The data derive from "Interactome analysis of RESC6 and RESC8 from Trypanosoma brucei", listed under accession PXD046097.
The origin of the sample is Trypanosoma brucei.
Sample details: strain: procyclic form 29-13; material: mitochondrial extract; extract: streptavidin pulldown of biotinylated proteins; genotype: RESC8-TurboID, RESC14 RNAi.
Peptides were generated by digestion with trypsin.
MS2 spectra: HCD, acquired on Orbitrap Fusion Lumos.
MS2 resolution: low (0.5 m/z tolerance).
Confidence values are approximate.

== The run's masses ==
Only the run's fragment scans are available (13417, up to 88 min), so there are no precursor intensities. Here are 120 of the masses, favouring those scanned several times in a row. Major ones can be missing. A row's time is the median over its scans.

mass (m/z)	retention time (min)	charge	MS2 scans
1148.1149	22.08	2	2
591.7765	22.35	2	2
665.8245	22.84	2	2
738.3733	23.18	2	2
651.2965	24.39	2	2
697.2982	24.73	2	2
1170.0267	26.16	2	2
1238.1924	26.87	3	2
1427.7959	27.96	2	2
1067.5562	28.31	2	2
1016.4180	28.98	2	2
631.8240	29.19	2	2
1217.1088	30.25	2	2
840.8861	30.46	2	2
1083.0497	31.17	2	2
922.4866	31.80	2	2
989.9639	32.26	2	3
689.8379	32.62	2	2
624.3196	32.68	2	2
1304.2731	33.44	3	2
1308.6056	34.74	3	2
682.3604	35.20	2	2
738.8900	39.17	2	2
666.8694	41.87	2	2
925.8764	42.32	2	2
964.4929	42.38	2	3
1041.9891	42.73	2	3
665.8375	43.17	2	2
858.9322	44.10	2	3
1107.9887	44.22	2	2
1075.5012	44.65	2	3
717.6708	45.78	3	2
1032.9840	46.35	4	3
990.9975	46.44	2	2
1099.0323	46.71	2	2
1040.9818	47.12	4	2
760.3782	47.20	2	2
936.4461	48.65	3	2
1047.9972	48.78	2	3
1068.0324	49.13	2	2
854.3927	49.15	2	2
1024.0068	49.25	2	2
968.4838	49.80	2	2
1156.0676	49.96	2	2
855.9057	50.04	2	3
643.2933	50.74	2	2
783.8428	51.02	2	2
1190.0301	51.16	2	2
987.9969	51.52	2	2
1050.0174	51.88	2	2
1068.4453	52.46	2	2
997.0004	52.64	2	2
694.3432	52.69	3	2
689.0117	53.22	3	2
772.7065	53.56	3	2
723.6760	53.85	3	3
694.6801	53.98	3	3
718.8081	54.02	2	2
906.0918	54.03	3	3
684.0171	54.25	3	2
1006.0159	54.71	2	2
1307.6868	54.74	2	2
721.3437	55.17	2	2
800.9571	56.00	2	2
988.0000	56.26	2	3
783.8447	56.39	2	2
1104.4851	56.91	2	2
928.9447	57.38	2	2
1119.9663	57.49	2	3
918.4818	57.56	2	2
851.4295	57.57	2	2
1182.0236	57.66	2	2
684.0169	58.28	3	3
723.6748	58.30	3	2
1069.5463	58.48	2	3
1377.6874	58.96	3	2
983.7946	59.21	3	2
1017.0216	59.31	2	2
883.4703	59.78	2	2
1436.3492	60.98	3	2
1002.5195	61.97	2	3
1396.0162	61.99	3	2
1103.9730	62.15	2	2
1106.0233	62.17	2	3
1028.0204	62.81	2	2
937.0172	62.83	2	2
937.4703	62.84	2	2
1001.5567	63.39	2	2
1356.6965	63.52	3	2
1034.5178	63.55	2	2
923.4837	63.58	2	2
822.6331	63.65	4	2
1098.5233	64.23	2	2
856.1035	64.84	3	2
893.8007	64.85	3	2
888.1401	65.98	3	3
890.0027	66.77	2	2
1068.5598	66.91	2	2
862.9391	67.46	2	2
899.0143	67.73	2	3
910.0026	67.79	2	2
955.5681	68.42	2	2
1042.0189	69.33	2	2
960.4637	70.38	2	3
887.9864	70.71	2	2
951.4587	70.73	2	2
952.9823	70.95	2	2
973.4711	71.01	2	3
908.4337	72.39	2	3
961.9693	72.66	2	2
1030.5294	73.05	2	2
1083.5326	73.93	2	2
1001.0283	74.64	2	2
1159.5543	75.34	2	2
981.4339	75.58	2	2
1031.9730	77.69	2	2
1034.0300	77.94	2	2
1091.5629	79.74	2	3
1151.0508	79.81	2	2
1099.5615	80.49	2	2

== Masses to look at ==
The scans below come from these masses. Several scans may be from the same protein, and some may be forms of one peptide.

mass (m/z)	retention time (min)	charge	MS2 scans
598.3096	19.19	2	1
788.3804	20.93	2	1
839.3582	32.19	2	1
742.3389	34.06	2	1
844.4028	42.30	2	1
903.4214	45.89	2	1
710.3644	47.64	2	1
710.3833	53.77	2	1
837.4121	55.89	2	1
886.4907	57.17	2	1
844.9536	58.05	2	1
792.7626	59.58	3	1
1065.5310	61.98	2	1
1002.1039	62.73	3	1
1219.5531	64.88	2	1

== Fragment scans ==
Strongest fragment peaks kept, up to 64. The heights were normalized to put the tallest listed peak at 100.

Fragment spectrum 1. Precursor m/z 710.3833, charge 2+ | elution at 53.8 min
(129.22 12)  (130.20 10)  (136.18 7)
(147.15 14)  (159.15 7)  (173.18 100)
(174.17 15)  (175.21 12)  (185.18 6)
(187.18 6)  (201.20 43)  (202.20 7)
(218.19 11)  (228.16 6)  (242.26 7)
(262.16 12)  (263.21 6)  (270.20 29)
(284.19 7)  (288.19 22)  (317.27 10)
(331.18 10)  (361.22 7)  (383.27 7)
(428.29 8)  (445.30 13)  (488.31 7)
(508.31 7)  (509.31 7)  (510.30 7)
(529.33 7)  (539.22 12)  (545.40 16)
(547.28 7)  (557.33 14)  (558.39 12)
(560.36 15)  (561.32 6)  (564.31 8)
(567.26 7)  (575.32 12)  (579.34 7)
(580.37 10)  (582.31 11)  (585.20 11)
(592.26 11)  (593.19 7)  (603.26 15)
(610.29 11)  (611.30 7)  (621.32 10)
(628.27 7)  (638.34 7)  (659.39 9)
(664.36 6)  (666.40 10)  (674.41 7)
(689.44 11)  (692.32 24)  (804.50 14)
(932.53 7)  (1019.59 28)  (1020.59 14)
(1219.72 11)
Fragment assignments: 147.15 -> y1 +K | 218.19 -> y2 +A | 317.27 -> y3 +V | 445.30 -> y4 +Q | 558.39 -> y5 +L | 689.44 -> y6 +M | 804.50 -> y7 +D | 932.53 -> y8 +Q | 1019.59 -> y9 +S | 510.30 -> y9(2+) | 1219.72 -> y11 +SL | 610.29 -> y11(2+) | 201.20 -> b2 +SL | 288.19 -> b3 +S | 488.31 -> b5 +LS | 129.22 -> y1-H2O | 428.29 -> y4-NH3 | 270.20 -> b3-H2O | 383.27 -> b4-H2O | 173.18 -> a2 | 1020.59 -> y9 M+1
Proposed sequence: SLSLSQDMLQVAK
Match probability: 0.99
Close rivals: none
Protein: Uncharacterized protein (Tb06.28P18.1040, Q585M2)

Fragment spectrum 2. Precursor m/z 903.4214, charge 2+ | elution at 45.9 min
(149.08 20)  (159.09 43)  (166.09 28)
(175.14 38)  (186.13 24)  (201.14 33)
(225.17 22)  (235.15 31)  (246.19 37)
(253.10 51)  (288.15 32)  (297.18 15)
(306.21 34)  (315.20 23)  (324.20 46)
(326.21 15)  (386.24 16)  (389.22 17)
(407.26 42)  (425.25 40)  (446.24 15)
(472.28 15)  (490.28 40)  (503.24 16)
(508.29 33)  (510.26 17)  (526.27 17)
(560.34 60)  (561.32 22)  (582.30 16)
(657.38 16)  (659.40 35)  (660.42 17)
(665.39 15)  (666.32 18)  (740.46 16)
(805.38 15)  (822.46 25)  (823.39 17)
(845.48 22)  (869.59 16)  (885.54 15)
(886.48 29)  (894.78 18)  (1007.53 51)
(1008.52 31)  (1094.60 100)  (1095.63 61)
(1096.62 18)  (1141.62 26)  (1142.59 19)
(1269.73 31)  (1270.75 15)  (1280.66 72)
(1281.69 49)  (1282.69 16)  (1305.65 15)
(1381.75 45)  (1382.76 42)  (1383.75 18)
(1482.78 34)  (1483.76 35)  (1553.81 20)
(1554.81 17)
Fragment assignments: -
Proposed sequence: no confident match

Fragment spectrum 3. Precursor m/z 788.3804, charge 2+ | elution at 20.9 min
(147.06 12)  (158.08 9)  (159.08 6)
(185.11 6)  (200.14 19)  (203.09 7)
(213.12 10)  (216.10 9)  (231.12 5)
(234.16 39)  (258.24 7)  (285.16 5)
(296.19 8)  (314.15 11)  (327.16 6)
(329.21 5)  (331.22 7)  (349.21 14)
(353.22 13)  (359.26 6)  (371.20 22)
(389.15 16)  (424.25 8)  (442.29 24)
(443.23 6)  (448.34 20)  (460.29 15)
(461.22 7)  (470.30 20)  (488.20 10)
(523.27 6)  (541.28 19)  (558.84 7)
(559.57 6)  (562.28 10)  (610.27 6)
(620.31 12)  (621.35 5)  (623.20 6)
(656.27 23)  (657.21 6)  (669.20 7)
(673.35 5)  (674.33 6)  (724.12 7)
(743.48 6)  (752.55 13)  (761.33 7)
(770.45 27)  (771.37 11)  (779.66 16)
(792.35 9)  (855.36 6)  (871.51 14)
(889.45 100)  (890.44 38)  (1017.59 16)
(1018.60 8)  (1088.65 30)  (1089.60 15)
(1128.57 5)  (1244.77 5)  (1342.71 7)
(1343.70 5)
Fragment assignments: 147.06 -> y1 +K | 234.16 -> y2 +S | 349.21 -> y3 +D | 448.34 -> y4 +V | 620.31 -> y6 +GD | 792.35 -> y8 +GD | 889.45 -> y9 +P | 1017.59 -> y10 +K | 1088.65 -> y11 +A | 1244.77 -> y13 +GV | 673.35 -> y14(2+) +T | 724.12 -> y15(2+) +T | 231.12 -> b2 +ET | 389.15 -> b4 +TG | 488.20 -> b5 +V | 1128.57 -> b12 | 1342.71 -> b14 +VD | 216.10 -> y2-H2O | 331.22 -> y3-H2O | 871.51 -> y9-H2O | 213.12 -> b2-H2O | 314.15 -> b3-H2O | 371.20 -> b4-H2O | 470.30 -> b5-H2O | 541.28 -> b6-H2O | 203.09 -> a2 | 460.29 -> a5 | 779.66 -> precursor-H2O(2+) | 621.35 -> y6 M+1 | 890.44 -> y9 M+1 | 1018.60 -> y10 M+1 | 1089.60 -> y11 M+1 | 1343.70 -> b14 M+1
Proposed sequence: ETTGVAKPGDGDVDSK
Match probability: 0.99
Close rivals: none
Protein: Uncharacterized protein (Tb05.30F7.370, Q57VF6)

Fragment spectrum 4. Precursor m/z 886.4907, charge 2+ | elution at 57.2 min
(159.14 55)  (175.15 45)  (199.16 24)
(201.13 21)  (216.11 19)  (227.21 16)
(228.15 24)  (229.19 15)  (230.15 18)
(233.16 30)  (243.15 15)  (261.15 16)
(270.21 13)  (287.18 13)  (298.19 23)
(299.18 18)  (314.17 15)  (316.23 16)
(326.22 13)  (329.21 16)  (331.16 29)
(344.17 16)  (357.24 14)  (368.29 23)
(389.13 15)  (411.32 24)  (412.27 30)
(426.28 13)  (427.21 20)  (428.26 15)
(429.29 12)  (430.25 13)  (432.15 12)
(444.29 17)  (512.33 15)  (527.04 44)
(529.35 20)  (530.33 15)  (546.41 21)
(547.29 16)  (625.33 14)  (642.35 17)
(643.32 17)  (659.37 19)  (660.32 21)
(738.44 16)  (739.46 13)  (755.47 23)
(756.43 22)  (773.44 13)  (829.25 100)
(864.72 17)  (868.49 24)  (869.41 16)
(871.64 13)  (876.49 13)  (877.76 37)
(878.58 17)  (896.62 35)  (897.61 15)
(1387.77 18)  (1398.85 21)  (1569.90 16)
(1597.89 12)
Fragment assignments: 175.15 -> y1 +R | 896.62 -> y8 | 527.04 -> y9(2+) +R | 829.25 -> y14(2+) | 357.24 -> b3 +DLQ | 444.29 -> b4 +S | 876.49 -> b7 +FER | 1387.77 -> b12 | 1597.89 -> b14 +PI | 270.21 -> y2-H2O | 368.29 -> y3-NH3 | 1398.85 -> y12-NH3 | 426.28 -> b4-H2O | 427.21 -> b4-NH3 | 201.13 -> a2 | 329.21 -> a3 | 877.76 -> precursor-H2O(2+) | 897.61 -> y8 M+1
Proposed sequence: DLQSFERPLLTSPIR
Match probability: 0.99
Close rivals: none
Protein: oxoglutarate dehydrogenase (succinyl-transferring) (Tb11.01.1740, Q383T1)

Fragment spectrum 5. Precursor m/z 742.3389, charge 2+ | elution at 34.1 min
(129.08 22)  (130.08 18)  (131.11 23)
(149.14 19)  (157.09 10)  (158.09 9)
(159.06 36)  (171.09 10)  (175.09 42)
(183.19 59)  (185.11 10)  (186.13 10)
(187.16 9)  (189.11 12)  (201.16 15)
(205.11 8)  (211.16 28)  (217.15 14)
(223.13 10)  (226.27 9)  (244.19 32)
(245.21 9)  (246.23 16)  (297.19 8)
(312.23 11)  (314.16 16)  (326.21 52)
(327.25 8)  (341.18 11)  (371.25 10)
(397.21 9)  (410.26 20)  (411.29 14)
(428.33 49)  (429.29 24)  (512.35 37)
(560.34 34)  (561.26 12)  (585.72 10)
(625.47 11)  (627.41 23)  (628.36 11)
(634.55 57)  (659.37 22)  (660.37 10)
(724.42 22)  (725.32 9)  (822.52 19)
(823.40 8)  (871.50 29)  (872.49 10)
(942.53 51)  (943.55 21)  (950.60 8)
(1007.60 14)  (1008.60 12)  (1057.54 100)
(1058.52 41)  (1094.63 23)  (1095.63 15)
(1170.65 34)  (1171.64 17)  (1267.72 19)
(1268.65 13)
Fragment assignments: 175.09 -> y1 +R | 312.23 -> y2 +H | 512.35 -> y4 +SL | 627.41 -> y5 +D | 871.50 -> y7 +ED | 942.53 -> y8 +A | 1057.54 -> y9 +D | 1170.65 -> y10 +L | 1267.72 -> y11 +P | 634.55 -> y11(2+) | 217.15 -> b2 +TD | 314.16 -> b3 +P | 189.11 -> a2 | 724.42 -> b7-H2O or y6-H2O | 628.36 -> y5 M+1 | 872.49 -> y7 M+1 | 943.55 -> y8 M+1 | 1058.52 -> y9 M+1 | 1171.64 -> y10 M+1 | 1268.65 -> y11 M+1
Proposed sequence: TDPLDAEDDSLHR
Match probability: 0.99
Close rivals: none
Protein: oxoglutarate dehydrogenase (succinyl-transferring) (Tb11.01.1740, Q383T1)

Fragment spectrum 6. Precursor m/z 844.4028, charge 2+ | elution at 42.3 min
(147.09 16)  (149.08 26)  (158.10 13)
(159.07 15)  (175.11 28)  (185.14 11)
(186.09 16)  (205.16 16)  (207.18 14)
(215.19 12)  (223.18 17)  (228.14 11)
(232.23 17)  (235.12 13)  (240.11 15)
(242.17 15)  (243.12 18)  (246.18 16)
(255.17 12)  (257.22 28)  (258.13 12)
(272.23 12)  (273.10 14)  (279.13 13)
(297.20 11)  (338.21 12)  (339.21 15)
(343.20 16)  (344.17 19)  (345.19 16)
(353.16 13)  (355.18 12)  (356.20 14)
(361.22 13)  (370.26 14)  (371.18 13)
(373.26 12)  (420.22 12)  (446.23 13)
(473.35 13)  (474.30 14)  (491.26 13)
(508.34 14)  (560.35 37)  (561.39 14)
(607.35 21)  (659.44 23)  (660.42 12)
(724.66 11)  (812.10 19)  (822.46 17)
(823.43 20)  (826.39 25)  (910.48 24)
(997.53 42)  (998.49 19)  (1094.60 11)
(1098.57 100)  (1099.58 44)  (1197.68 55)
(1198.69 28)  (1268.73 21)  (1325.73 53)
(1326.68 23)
Fragment assignments: 175.11 -> y1 +R | 232.23 -> y2 +G | 361.22 -> y3 +E | 508.34 -> y4 +F | 607.35 -> y5 +V | 823.43 -> y7 +SE | 910.48 -> y8 +S | 997.53 -> y9 +S | 1098.57 -> y10 +T | 1197.68 -> y11 +V | 1268.73 -> y12 +A | 1325.73 -> y13 +G | 235.12 -> b2 +FS | 420.22 -> b4 +QG | 491.26 -> b5 +A | 215.19 -> y2-NH3 | 343.20 -> y3-H2O | 344.17 -> y3-NH3 | 473.35 -> b5-H2O | 474.30 -> b5-NH3 | 207.18 -> a2 | 998.49 -> y9 M+1 | 1099.58 -> y10 M+1 | 1198.69 -> y11 M+1 | 1326.68 -> y13 M+1
Proposed sequence: FSQGAVTSSSEVFEGR
Match probability: 0.99
Close rivals: none
Protein: RNA editing associated helicase 2 (REH2, Q581T1)

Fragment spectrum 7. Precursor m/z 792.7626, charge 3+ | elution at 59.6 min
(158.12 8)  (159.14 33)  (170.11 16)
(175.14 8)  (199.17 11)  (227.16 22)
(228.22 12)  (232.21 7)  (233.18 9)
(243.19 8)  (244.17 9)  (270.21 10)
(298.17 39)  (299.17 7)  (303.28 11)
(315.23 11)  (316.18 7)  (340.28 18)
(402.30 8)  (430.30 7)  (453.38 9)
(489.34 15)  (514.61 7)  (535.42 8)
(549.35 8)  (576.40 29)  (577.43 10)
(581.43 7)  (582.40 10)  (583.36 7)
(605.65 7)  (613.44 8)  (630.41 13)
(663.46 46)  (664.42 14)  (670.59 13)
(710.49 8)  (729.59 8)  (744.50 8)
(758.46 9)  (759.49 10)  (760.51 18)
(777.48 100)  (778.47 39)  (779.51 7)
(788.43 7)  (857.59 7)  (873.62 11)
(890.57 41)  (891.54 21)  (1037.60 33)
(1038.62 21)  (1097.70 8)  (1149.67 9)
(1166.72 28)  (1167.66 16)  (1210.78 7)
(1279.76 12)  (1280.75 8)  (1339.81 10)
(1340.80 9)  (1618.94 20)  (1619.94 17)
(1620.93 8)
Fragment assignments: 175.14 -> y1 +R | 232.21 -> y2 +G | 303.28 -> y3 +A | 489.34 -> y5 +SV | 576.40 -> y6 +S | 663.46 -> y7 +S | 777.48 -> y8 +N | 890.57 -> y9 +L | 1166.72 -> y11 +EF | 1279.76 -> y12 +L | 1618.94 -> y15 +PEI | 315.23 -> b2 +WK | 430.30 -> b3 +D | 630.41 -> b5 +TV | 758.46 -> b6 +K | 1097.70 -> b9 +PEI | 549.35 -> b9(2+) | 1210.78 -> b10 +L | 1339.81 -> b11 +E | 670.59 -> b11(2+) | 857.59 -> b14(2+) +FLN | 759.49 -> y8-H2O | 760.51 -> y8-NH3 | 1149.67 -> y11-NH3 | 298.17 -> b2-NH3 | 613.44 -> b5-NH3 | 158.12 -> b2(2+) or y1-NH3 | 1037.60 -> y10 or b18(2+) | 159.14 -> immonium W | 577.43 -> y6 M+1 | 664.42 -> y7 M+1 | 778.47 -> y8 M+1 | 891.54 -> y9 M+1 | 1167.66 -> y11 M+1 | 1280.75 -> y12 M+1 | 1340.80 -> b11 M+1 | 1619.94 -> y15 M+1
Proposed sequence: WKDTVKPEILEFLNSSSVAGR
Match probability: 0.99
Close rivals: none
Protein: Dynamin-type G domain-containing protein (Tb07.22O10.400, Q57XN3)

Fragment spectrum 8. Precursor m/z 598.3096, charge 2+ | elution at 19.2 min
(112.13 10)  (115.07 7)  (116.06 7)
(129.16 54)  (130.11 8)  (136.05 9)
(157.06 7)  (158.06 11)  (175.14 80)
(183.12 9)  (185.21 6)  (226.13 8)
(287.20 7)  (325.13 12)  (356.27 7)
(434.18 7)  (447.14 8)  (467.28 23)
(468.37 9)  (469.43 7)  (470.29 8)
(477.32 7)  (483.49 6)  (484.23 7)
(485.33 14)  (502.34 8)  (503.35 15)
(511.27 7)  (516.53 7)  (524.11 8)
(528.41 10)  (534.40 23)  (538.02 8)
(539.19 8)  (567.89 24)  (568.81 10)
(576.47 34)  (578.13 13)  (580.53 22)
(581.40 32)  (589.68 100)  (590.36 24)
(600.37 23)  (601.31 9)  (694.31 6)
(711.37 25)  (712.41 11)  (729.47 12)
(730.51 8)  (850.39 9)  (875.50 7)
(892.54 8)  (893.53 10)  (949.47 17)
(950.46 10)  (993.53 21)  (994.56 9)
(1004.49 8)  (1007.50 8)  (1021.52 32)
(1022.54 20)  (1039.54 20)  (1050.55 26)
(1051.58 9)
Fragment assignments: 175.14 -> y1 +R | 467.28 -> y3 +YE | 434.18 -> y6(2+) +RDE | 534.40 -> y8(2+) +TV | 485.33 -> b4 | 600.37 -> b5 +D | 729.47 -> b6 +E | 892.54 -> b7 +Y | 1021.52 -> b8 +E | 511.27 -> b8(2+) | 157.06 -> y1-H2O | 158.06 -> y1-NH3 | 287.20 -> y2-NH3 | 694.31 -> y5-NH3 | 850.39 -> y6-NH3 | 949.47 -> y7-NH3 | 1050.55 -> y8-NH3 | 875.50 -> b7-NH3 | 1004.49 -> b8-NH3 | 993.53 -> a8 | 711.37 -> y5 or b6-H2O | 589.68 -> precursor-H2O(2+) | 136.05 -> immonium Y | 468.37 -> y3 M+1 | 601.31 -> b5 M+1 | 950.46 -> y7-NH3 M+1 | 1022.54 -> b8 M+1 | 1051.58 -> y8-NH3 M+1
Proposed sequence: KTVRDEYER
Match probability: 0.99
Close rivals: none
Protein: Kinteoplast poly(A) polymerase complex 1 subunit (Tb11.01.7510, Q381K1)

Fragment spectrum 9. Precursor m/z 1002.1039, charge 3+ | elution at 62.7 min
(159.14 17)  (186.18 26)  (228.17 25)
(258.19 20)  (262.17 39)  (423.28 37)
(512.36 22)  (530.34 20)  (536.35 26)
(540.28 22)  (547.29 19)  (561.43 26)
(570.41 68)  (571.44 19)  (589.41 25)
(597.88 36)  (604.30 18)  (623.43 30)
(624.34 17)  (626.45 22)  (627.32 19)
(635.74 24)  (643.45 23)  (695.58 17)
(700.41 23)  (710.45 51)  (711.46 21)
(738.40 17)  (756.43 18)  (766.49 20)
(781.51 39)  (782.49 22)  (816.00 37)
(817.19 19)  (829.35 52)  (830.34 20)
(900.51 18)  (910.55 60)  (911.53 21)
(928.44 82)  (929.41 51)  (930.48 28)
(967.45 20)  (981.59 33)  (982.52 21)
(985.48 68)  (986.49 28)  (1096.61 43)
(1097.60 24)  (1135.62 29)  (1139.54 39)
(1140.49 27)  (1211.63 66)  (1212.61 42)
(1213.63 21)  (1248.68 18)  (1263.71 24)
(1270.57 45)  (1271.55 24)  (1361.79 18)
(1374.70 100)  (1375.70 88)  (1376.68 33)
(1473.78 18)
Fragment assignments: 423.28 -> y3 +FEK | 536.35 -> y4 +L | 623.43 -> y5 +S | 710.45 -> y6 +S | 781.51 -> y7 +A | 910.55 -> y8 +E | 981.59 -> y9 +A | 1096.61 -> y10 +D | 1211.63 -> y11 +D | 1374.70 -> y12 +Y | 1473.78 -> y13 +V | 540.28 -> b5 | 829.35 -> b7 +C[+57.0215]E | 928.44 -> b8 +V | 985.48 -> b9 +G | 1139.54 -> b11 +PG | 570.41 -> b11(2+) | 1270.57 -> b12 +M | 635.74 -> b12(2+) | 766.49 -> b14(2+) +FN | 816.00 -> b15(2+) +V | 258.19 -> y2-H2O | 967.45 -> b9-H2O | 700.41 -> b6 or b13-H2O(2+) | 711.46 -> y6 M+1 | 782.49 -> y7 M+1 | 830.34 -> b7 M+1 | 911.53 -> y8 M+1 | 929.41 -> b8 M+1 | 982.52 -> y9 M+1 | 986.49 -> b9 M+1 | 1097.60 -> y10 M+1 | 1140.49 -> b11 M+1 | 1212.61 -> y11 M+1 | 1271.55 -> b12 M+1 | 1375.70 -> y12 M+1
Proposed sequence: TEGDHC[+57.0215]EVGPGMFNVYDDAEASSLFEK
Match probability: 0.99
Close rivals: none
Protein: Kinteoplast poly(A) polymerase complex 1 subunit (Tb11.01.7510, Q381K1)

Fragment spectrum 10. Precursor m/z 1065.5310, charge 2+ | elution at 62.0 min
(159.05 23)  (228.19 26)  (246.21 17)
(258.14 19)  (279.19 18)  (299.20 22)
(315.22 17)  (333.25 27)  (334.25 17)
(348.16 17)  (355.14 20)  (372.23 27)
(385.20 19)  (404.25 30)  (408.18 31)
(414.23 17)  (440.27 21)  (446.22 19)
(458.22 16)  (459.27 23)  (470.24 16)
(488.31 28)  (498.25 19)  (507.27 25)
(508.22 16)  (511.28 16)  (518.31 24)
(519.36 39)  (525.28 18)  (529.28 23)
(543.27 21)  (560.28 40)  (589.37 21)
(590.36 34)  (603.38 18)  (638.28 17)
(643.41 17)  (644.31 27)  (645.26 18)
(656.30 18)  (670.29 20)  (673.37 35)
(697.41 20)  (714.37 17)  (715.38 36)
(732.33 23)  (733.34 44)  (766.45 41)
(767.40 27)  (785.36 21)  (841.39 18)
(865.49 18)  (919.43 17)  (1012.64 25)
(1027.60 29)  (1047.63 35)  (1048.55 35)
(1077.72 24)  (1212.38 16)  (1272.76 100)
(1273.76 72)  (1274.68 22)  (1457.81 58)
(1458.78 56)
Fragment assignments: 246.21 -> y2 +VK | 488.31 -> y4 +EL | 603.38 -> y5 +D | 766.45 -> y6 +Y | 865.49 -> y7 +V | 1012.64 -> y8 +F | 1272.76 -> y10 +PY | 1457.81 -> y12 +GQ | 446.22 -> b4 | 560.28 -> b5 +N | 673.37 -> b6 +I | 228.19 -> y2-H2O | 299.20 -> b3-H2O | 543.27 -> b5-NH3 | 656.30 -> b6-NH3 | 841.39 -> b8-NH3 | 1273.76 -> y10 M+1 | 1458.78 -> y12 M+1
Proposed sequence: TSQENIGQPYFVYDELVK
Match probability: 0.99
Close rivals: none
Protein: RNA editing associated helicase 2 (REH2, Q581T1)

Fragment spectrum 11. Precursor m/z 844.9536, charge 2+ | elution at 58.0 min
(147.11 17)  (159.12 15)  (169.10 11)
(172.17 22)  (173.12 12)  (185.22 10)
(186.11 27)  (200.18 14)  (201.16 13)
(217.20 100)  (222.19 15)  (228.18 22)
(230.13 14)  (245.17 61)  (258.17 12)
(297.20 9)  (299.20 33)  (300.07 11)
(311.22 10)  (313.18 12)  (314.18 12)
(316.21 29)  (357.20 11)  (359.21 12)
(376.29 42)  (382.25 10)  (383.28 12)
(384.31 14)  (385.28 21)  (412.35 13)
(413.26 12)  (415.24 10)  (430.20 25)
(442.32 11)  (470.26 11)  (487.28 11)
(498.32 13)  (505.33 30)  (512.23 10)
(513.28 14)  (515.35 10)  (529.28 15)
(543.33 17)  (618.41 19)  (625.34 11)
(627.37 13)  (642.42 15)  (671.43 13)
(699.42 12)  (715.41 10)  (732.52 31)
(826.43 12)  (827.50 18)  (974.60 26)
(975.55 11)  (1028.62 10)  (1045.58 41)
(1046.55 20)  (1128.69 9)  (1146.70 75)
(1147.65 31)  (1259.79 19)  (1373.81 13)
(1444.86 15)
Fragment assignments: 147.11 -> y1 +K | 376.29 -> y3 +TQ | 505.33 -> y4 +E | 618.41 -> y5 +L | 732.52 -> y6 +N | 974.60 -> y8 +EL | 1045.58 -> y9 +A | 1146.70 -> y10 +T | 1259.79 -> y11 +L | 1373.81 -> y12 +N | 1444.86 -> y13 +A | 245.17 -> b2 +ML | 316.21 -> b3 +A | 430.20 -> b4 +N | 543.33 -> b5 +L | 715.41 -> b7 +TA | 258.17 -> y2-NH3 | 359.21 -> y3-NH3 | 487.28 -> y4-H2O | 1028.62 -> y9-NH3 | 1128.69 -> y10-H2O | 412.35 -> b4-H2O | 627.37 -> b6-NH3 | 826.43 -> b8-H2O | 217.20 -> a2 | 515.35 -> a5 | 827.50 -> b8-NH3 or y7-H2O | 975.55 -> y8 M+1 | 1046.55 -> y9 M+1 | 1147.65 -> y10 M+1
Proposed sequence: MLANLTAELNLETQK
Match probability: 0.99
Close rivals: none
Protein: Kinteoplast poly(A) polymerase complex 1 subunit (Tb11.01.7510, Q381K1)

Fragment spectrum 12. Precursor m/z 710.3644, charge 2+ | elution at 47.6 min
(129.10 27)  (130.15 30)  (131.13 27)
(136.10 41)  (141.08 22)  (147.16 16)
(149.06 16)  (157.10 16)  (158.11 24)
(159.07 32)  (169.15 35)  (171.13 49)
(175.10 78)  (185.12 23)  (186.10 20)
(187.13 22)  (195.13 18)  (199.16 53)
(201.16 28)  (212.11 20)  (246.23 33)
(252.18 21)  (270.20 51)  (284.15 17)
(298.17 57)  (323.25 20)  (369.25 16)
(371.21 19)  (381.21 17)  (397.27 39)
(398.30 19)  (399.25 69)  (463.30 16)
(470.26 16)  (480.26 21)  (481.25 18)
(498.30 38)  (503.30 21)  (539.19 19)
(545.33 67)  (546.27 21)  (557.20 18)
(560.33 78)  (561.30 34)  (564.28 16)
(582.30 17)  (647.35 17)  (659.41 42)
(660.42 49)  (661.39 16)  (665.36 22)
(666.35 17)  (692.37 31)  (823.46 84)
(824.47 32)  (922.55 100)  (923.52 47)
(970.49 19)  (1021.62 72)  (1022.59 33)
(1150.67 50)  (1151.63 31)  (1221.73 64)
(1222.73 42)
Fragment assignments: 175.10 -> y1 +R | 545.33 -> y4 +LQE | 660.42 -> y5 +D | 823.46 -> y6 +Y | 922.55 -> y7 +V | 1021.62 -> y8 +V | 1150.67 -> y9 +E | 1221.73 -> y10 +A | 199.16 -> b2 +TP | 270.20 -> b3 +A | 399.25 -> b4 +E | 498.30 -> b5 +V | 157.10 -> y1-H2O | 158.11 -> y1-NH3 | 252.18 -> b3-H2O | 381.21 -> b4-H2O | 480.26 -> b5-H2O | 970.49 -> b9-H2O | 171.13 -> a2 | 371.21 -> a4 | 470.26 -> a5 | 136.10 -> immonium Y | 546.27 -> y4 M+1 | 661.39 -> y5 M+1 | 824.47 -> y6 M+1 | 923.52 -> y7 M+1 | 1022.59 -> y8 M+1 | 1151.63 -> y9 M+1 | 1222.73 -> y10 M+1
Proposed sequence: TPAEVVYDLQER
Match probability: 0.99
Close rivals: none
Protein: RNA editing associated helicase 2 (REH2, Q581T1)

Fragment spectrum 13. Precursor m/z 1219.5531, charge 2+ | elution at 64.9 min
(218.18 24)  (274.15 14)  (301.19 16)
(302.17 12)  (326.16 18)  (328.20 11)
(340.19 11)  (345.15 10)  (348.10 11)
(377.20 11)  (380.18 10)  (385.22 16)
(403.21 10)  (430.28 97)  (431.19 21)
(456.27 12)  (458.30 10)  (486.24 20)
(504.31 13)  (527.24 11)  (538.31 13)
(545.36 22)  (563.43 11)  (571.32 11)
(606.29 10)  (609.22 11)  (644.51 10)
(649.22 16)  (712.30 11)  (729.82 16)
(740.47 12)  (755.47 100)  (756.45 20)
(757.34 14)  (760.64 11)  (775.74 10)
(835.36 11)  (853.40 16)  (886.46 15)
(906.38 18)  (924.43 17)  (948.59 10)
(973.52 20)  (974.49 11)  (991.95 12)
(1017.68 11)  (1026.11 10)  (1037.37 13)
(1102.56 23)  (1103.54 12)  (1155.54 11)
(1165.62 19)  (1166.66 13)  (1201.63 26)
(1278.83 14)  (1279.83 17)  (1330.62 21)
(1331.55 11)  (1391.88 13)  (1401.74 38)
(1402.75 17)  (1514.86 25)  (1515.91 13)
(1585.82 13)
Fragment assignments: 218.18 -> y2 +AK | 430.28 -> y4 +PD | 545.36 -> y5 +D | 755.47 -> y7 +PI | 886.46 -> y8 +M | 973.52 -> y9 +S | 1102.56 -> y10 +E | 1201.63 -> y11 +V | 1330.62 -> y12 +E | 1401.74 -> y13 +A | 1514.86 -> y14 +L | 1585.82 -> y15 +A | 274.15 -> b3 +TGD | 403.21 -> b4 +E | 504.31 -> b5 +T | 853.40 -> b8 +YDA | 924.43 -> b9 +A | 1037.37 -> b10 +L | 385.22 -> b4-H2O | 486.24 -> b5-H2O | 649.22 -> b6-H2O | 835.36 -> b8-H2O | 906.38 -> b9-H2O | 431.19 -> y4 M+1 | 756.45 -> y7 M+1 | 974.49 -> y9 M+1 | 1103.54 -> y10 M+1 | 1331.55 -> y12 M+1 | 1402.75 -> y13 M+1 | 1515.91 -> y14 M+1
Proposed sequence: TGDETYDAALAEVESMPIDPDAK
Match probability: 0.99
Close rivals: none
Protein: RNA editing associated helicase 2 (REH2, Q581T1)

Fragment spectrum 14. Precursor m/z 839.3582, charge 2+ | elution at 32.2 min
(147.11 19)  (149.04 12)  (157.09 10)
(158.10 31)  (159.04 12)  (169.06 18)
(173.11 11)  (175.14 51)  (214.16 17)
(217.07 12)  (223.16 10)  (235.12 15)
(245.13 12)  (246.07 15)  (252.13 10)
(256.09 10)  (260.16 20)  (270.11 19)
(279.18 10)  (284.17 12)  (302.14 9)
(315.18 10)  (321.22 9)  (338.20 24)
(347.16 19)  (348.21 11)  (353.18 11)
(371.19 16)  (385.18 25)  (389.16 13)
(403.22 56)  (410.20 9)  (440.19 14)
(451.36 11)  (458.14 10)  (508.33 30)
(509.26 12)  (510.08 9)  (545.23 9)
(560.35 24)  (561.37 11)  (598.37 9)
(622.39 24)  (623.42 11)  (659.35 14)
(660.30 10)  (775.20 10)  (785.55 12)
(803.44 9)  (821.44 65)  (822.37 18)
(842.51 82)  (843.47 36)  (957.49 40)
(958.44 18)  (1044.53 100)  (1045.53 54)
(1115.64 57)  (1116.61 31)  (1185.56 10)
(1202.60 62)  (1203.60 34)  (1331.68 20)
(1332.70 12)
Fragment assignments: 338.20 -> y2 +YR | 451.36 -> y3 +I | 508.33 -> y4 +G | 622.39 -> y5 +N | 785.55 -> y6 +Y | 842.51 -> y7 +G | 957.49 -> y8 +D | 1044.53 -> y9 +S | 1115.64 -> y10 +A | 1202.60 -> y11 +S | 1331.68 -> y12 +E | 347.16 -> b4 | 321.22 -> y2-NH3 | 1185.56 -> y11-NH3 | 157.09 -> b2-H2O | 214.16 -> b3-H2O | 458.14 -> b5-H2O | 545.23 -> b6-H2O | 147.11 -> a2 | 175.14 -> y1 or b2 | 509.26 -> y4 M+1 | 623.42 -> y5 M+1 | 843.47 -> y7 M+1 | 958.44 -> y8 M+1 | 1045.53 -> y9 M+1 | 1116.61 -> y10 M+1 | 1203.60 -> y11 M+1 | 1332.70 -> y12 M+1
Proposed sequence: SSGDESASDGYNGIYR
Match probability: 0.99
Close rivals: none
Protein: Dynamin-type G domain-containing protein (Tb07.22O10.400, Q57XN3)

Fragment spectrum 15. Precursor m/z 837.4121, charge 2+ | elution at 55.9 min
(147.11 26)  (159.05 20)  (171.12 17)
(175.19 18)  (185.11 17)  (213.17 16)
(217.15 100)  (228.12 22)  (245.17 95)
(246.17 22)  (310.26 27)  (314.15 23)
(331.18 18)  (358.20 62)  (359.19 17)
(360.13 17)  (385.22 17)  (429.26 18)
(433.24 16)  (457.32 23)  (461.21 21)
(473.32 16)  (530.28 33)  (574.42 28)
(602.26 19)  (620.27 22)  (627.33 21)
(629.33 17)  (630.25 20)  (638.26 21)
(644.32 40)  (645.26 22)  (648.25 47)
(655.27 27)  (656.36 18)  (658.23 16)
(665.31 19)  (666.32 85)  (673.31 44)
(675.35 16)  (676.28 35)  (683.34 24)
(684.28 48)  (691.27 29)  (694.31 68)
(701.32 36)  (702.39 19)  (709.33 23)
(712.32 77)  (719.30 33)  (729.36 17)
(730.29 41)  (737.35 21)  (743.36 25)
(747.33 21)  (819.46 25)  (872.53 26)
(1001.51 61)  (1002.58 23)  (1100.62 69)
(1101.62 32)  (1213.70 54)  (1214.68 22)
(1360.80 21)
Fragment assignments: 147.11 -> y1 +K | 310.26 -> y2 +Y | 473.32 -> y3 +Y | 530.28 -> y4 +G | 644.32 -> y5 +N | 743.36 -> y6 +V | 872.53 -> y7 +E | 1001.51 -> y8 +E | 1100.62 -> y9 +V | 1213.70 -> y10 +L | 1360.80 -> y11 +F | 729.36 -> y12(2+) +P | 217.15 -> b2 +TD | 314.15 -> b3 +P | 461.21 -> b4 +F | 574.42 -> b5 +L | 673.31 -> b6 +V | 627.33 -> y5-NH3 | 433.24 -> a4 | 1002.58 -> y8 M+1 | 1101.62 -> y9 M+1 | 1214.68 -> y10 M+1
Proposed sequence: TDPFLVEEVNGYYK
Match probability: 0.99
Close rivals: none
Protein: RNA editing associated helicase 2 (REH2, Q581T1)

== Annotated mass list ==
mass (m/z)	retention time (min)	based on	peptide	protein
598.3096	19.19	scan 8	KTVRDEYER	Kinteoplast poly(A) polymerase complex 1 subunit (Q381K1)
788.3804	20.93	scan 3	ETTGVAKPGDGDVDSK	Tb05.30F7.370
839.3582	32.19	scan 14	SSGDESASDGYNGIYR	Tb07.22O10.400
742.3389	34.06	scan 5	TDPLDAEDDSLHR	oxoglutarate dehydrogenase (succinyl-transferring) (Q383T1)
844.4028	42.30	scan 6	FSQGAVTSSSEVFEGR	REH2
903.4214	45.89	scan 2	unknown	-
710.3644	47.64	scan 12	TPAEVVYDLQER	REH2
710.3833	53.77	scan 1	SLSLSQDMLQVAK	Uncharacterized protein (Q585M2)
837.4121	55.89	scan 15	TDPFLVEEVNGYYK	REH2
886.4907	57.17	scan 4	DLQSFERPLLTSPIR	oxoglutarate dehydrogenase (succinyl-transferring) (Q383T1)
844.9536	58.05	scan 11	MLANLTAELNLETQK	Kinteoplast poly(A) polymerase complex 1 subunit (Q381K1)
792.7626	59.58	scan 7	WKDTVKPEILEFLNSSSVAGR	Tb07.22O10.400
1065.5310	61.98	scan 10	TSQENIGQPYFVYDELVK	REH2
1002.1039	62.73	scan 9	TEGDHC[+57.0215]EVGPGMFNVYDDAEASSLFEK	Kinteoplast poly(A) polymerase complex 1 subunit (Q381K1)
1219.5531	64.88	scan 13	TGDETYDAALAEVESMPIDPDAK	REH2

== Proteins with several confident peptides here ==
- Scans 4 and 5: 2 peptides of oxoglutarate dehydrogenase (succinyl-transferring) (Tb11.01.1740, Q383T1). These scans cover residues 82-96 and 135-147 of its 1005 residues.
- Scans 6, 10, 12, 13 and 15: 5 peptides of RNA editing associated helicase 2 (REH2, Q581T1). These scans cover residues 95-110, 430-443, 1004-1026, 1888-1899 and 2000-2017 of its 2167 residues.
- Scans 7 and 14: 2 peptides of Dynamin-type G domain-containing protein (Tb07.22O10.400, Q57XN3). These scans cover residues 68-83 and 524-544 of its 600 residues.
- Scans 8, 9 and 11: 3 peptides of Kinteoplast poly(A) polymerase complex 1 subunit (Tb11.01.7510, Q381K1). These scans cover residues 142-150, 219-233 and 534-560 of its 754 residues.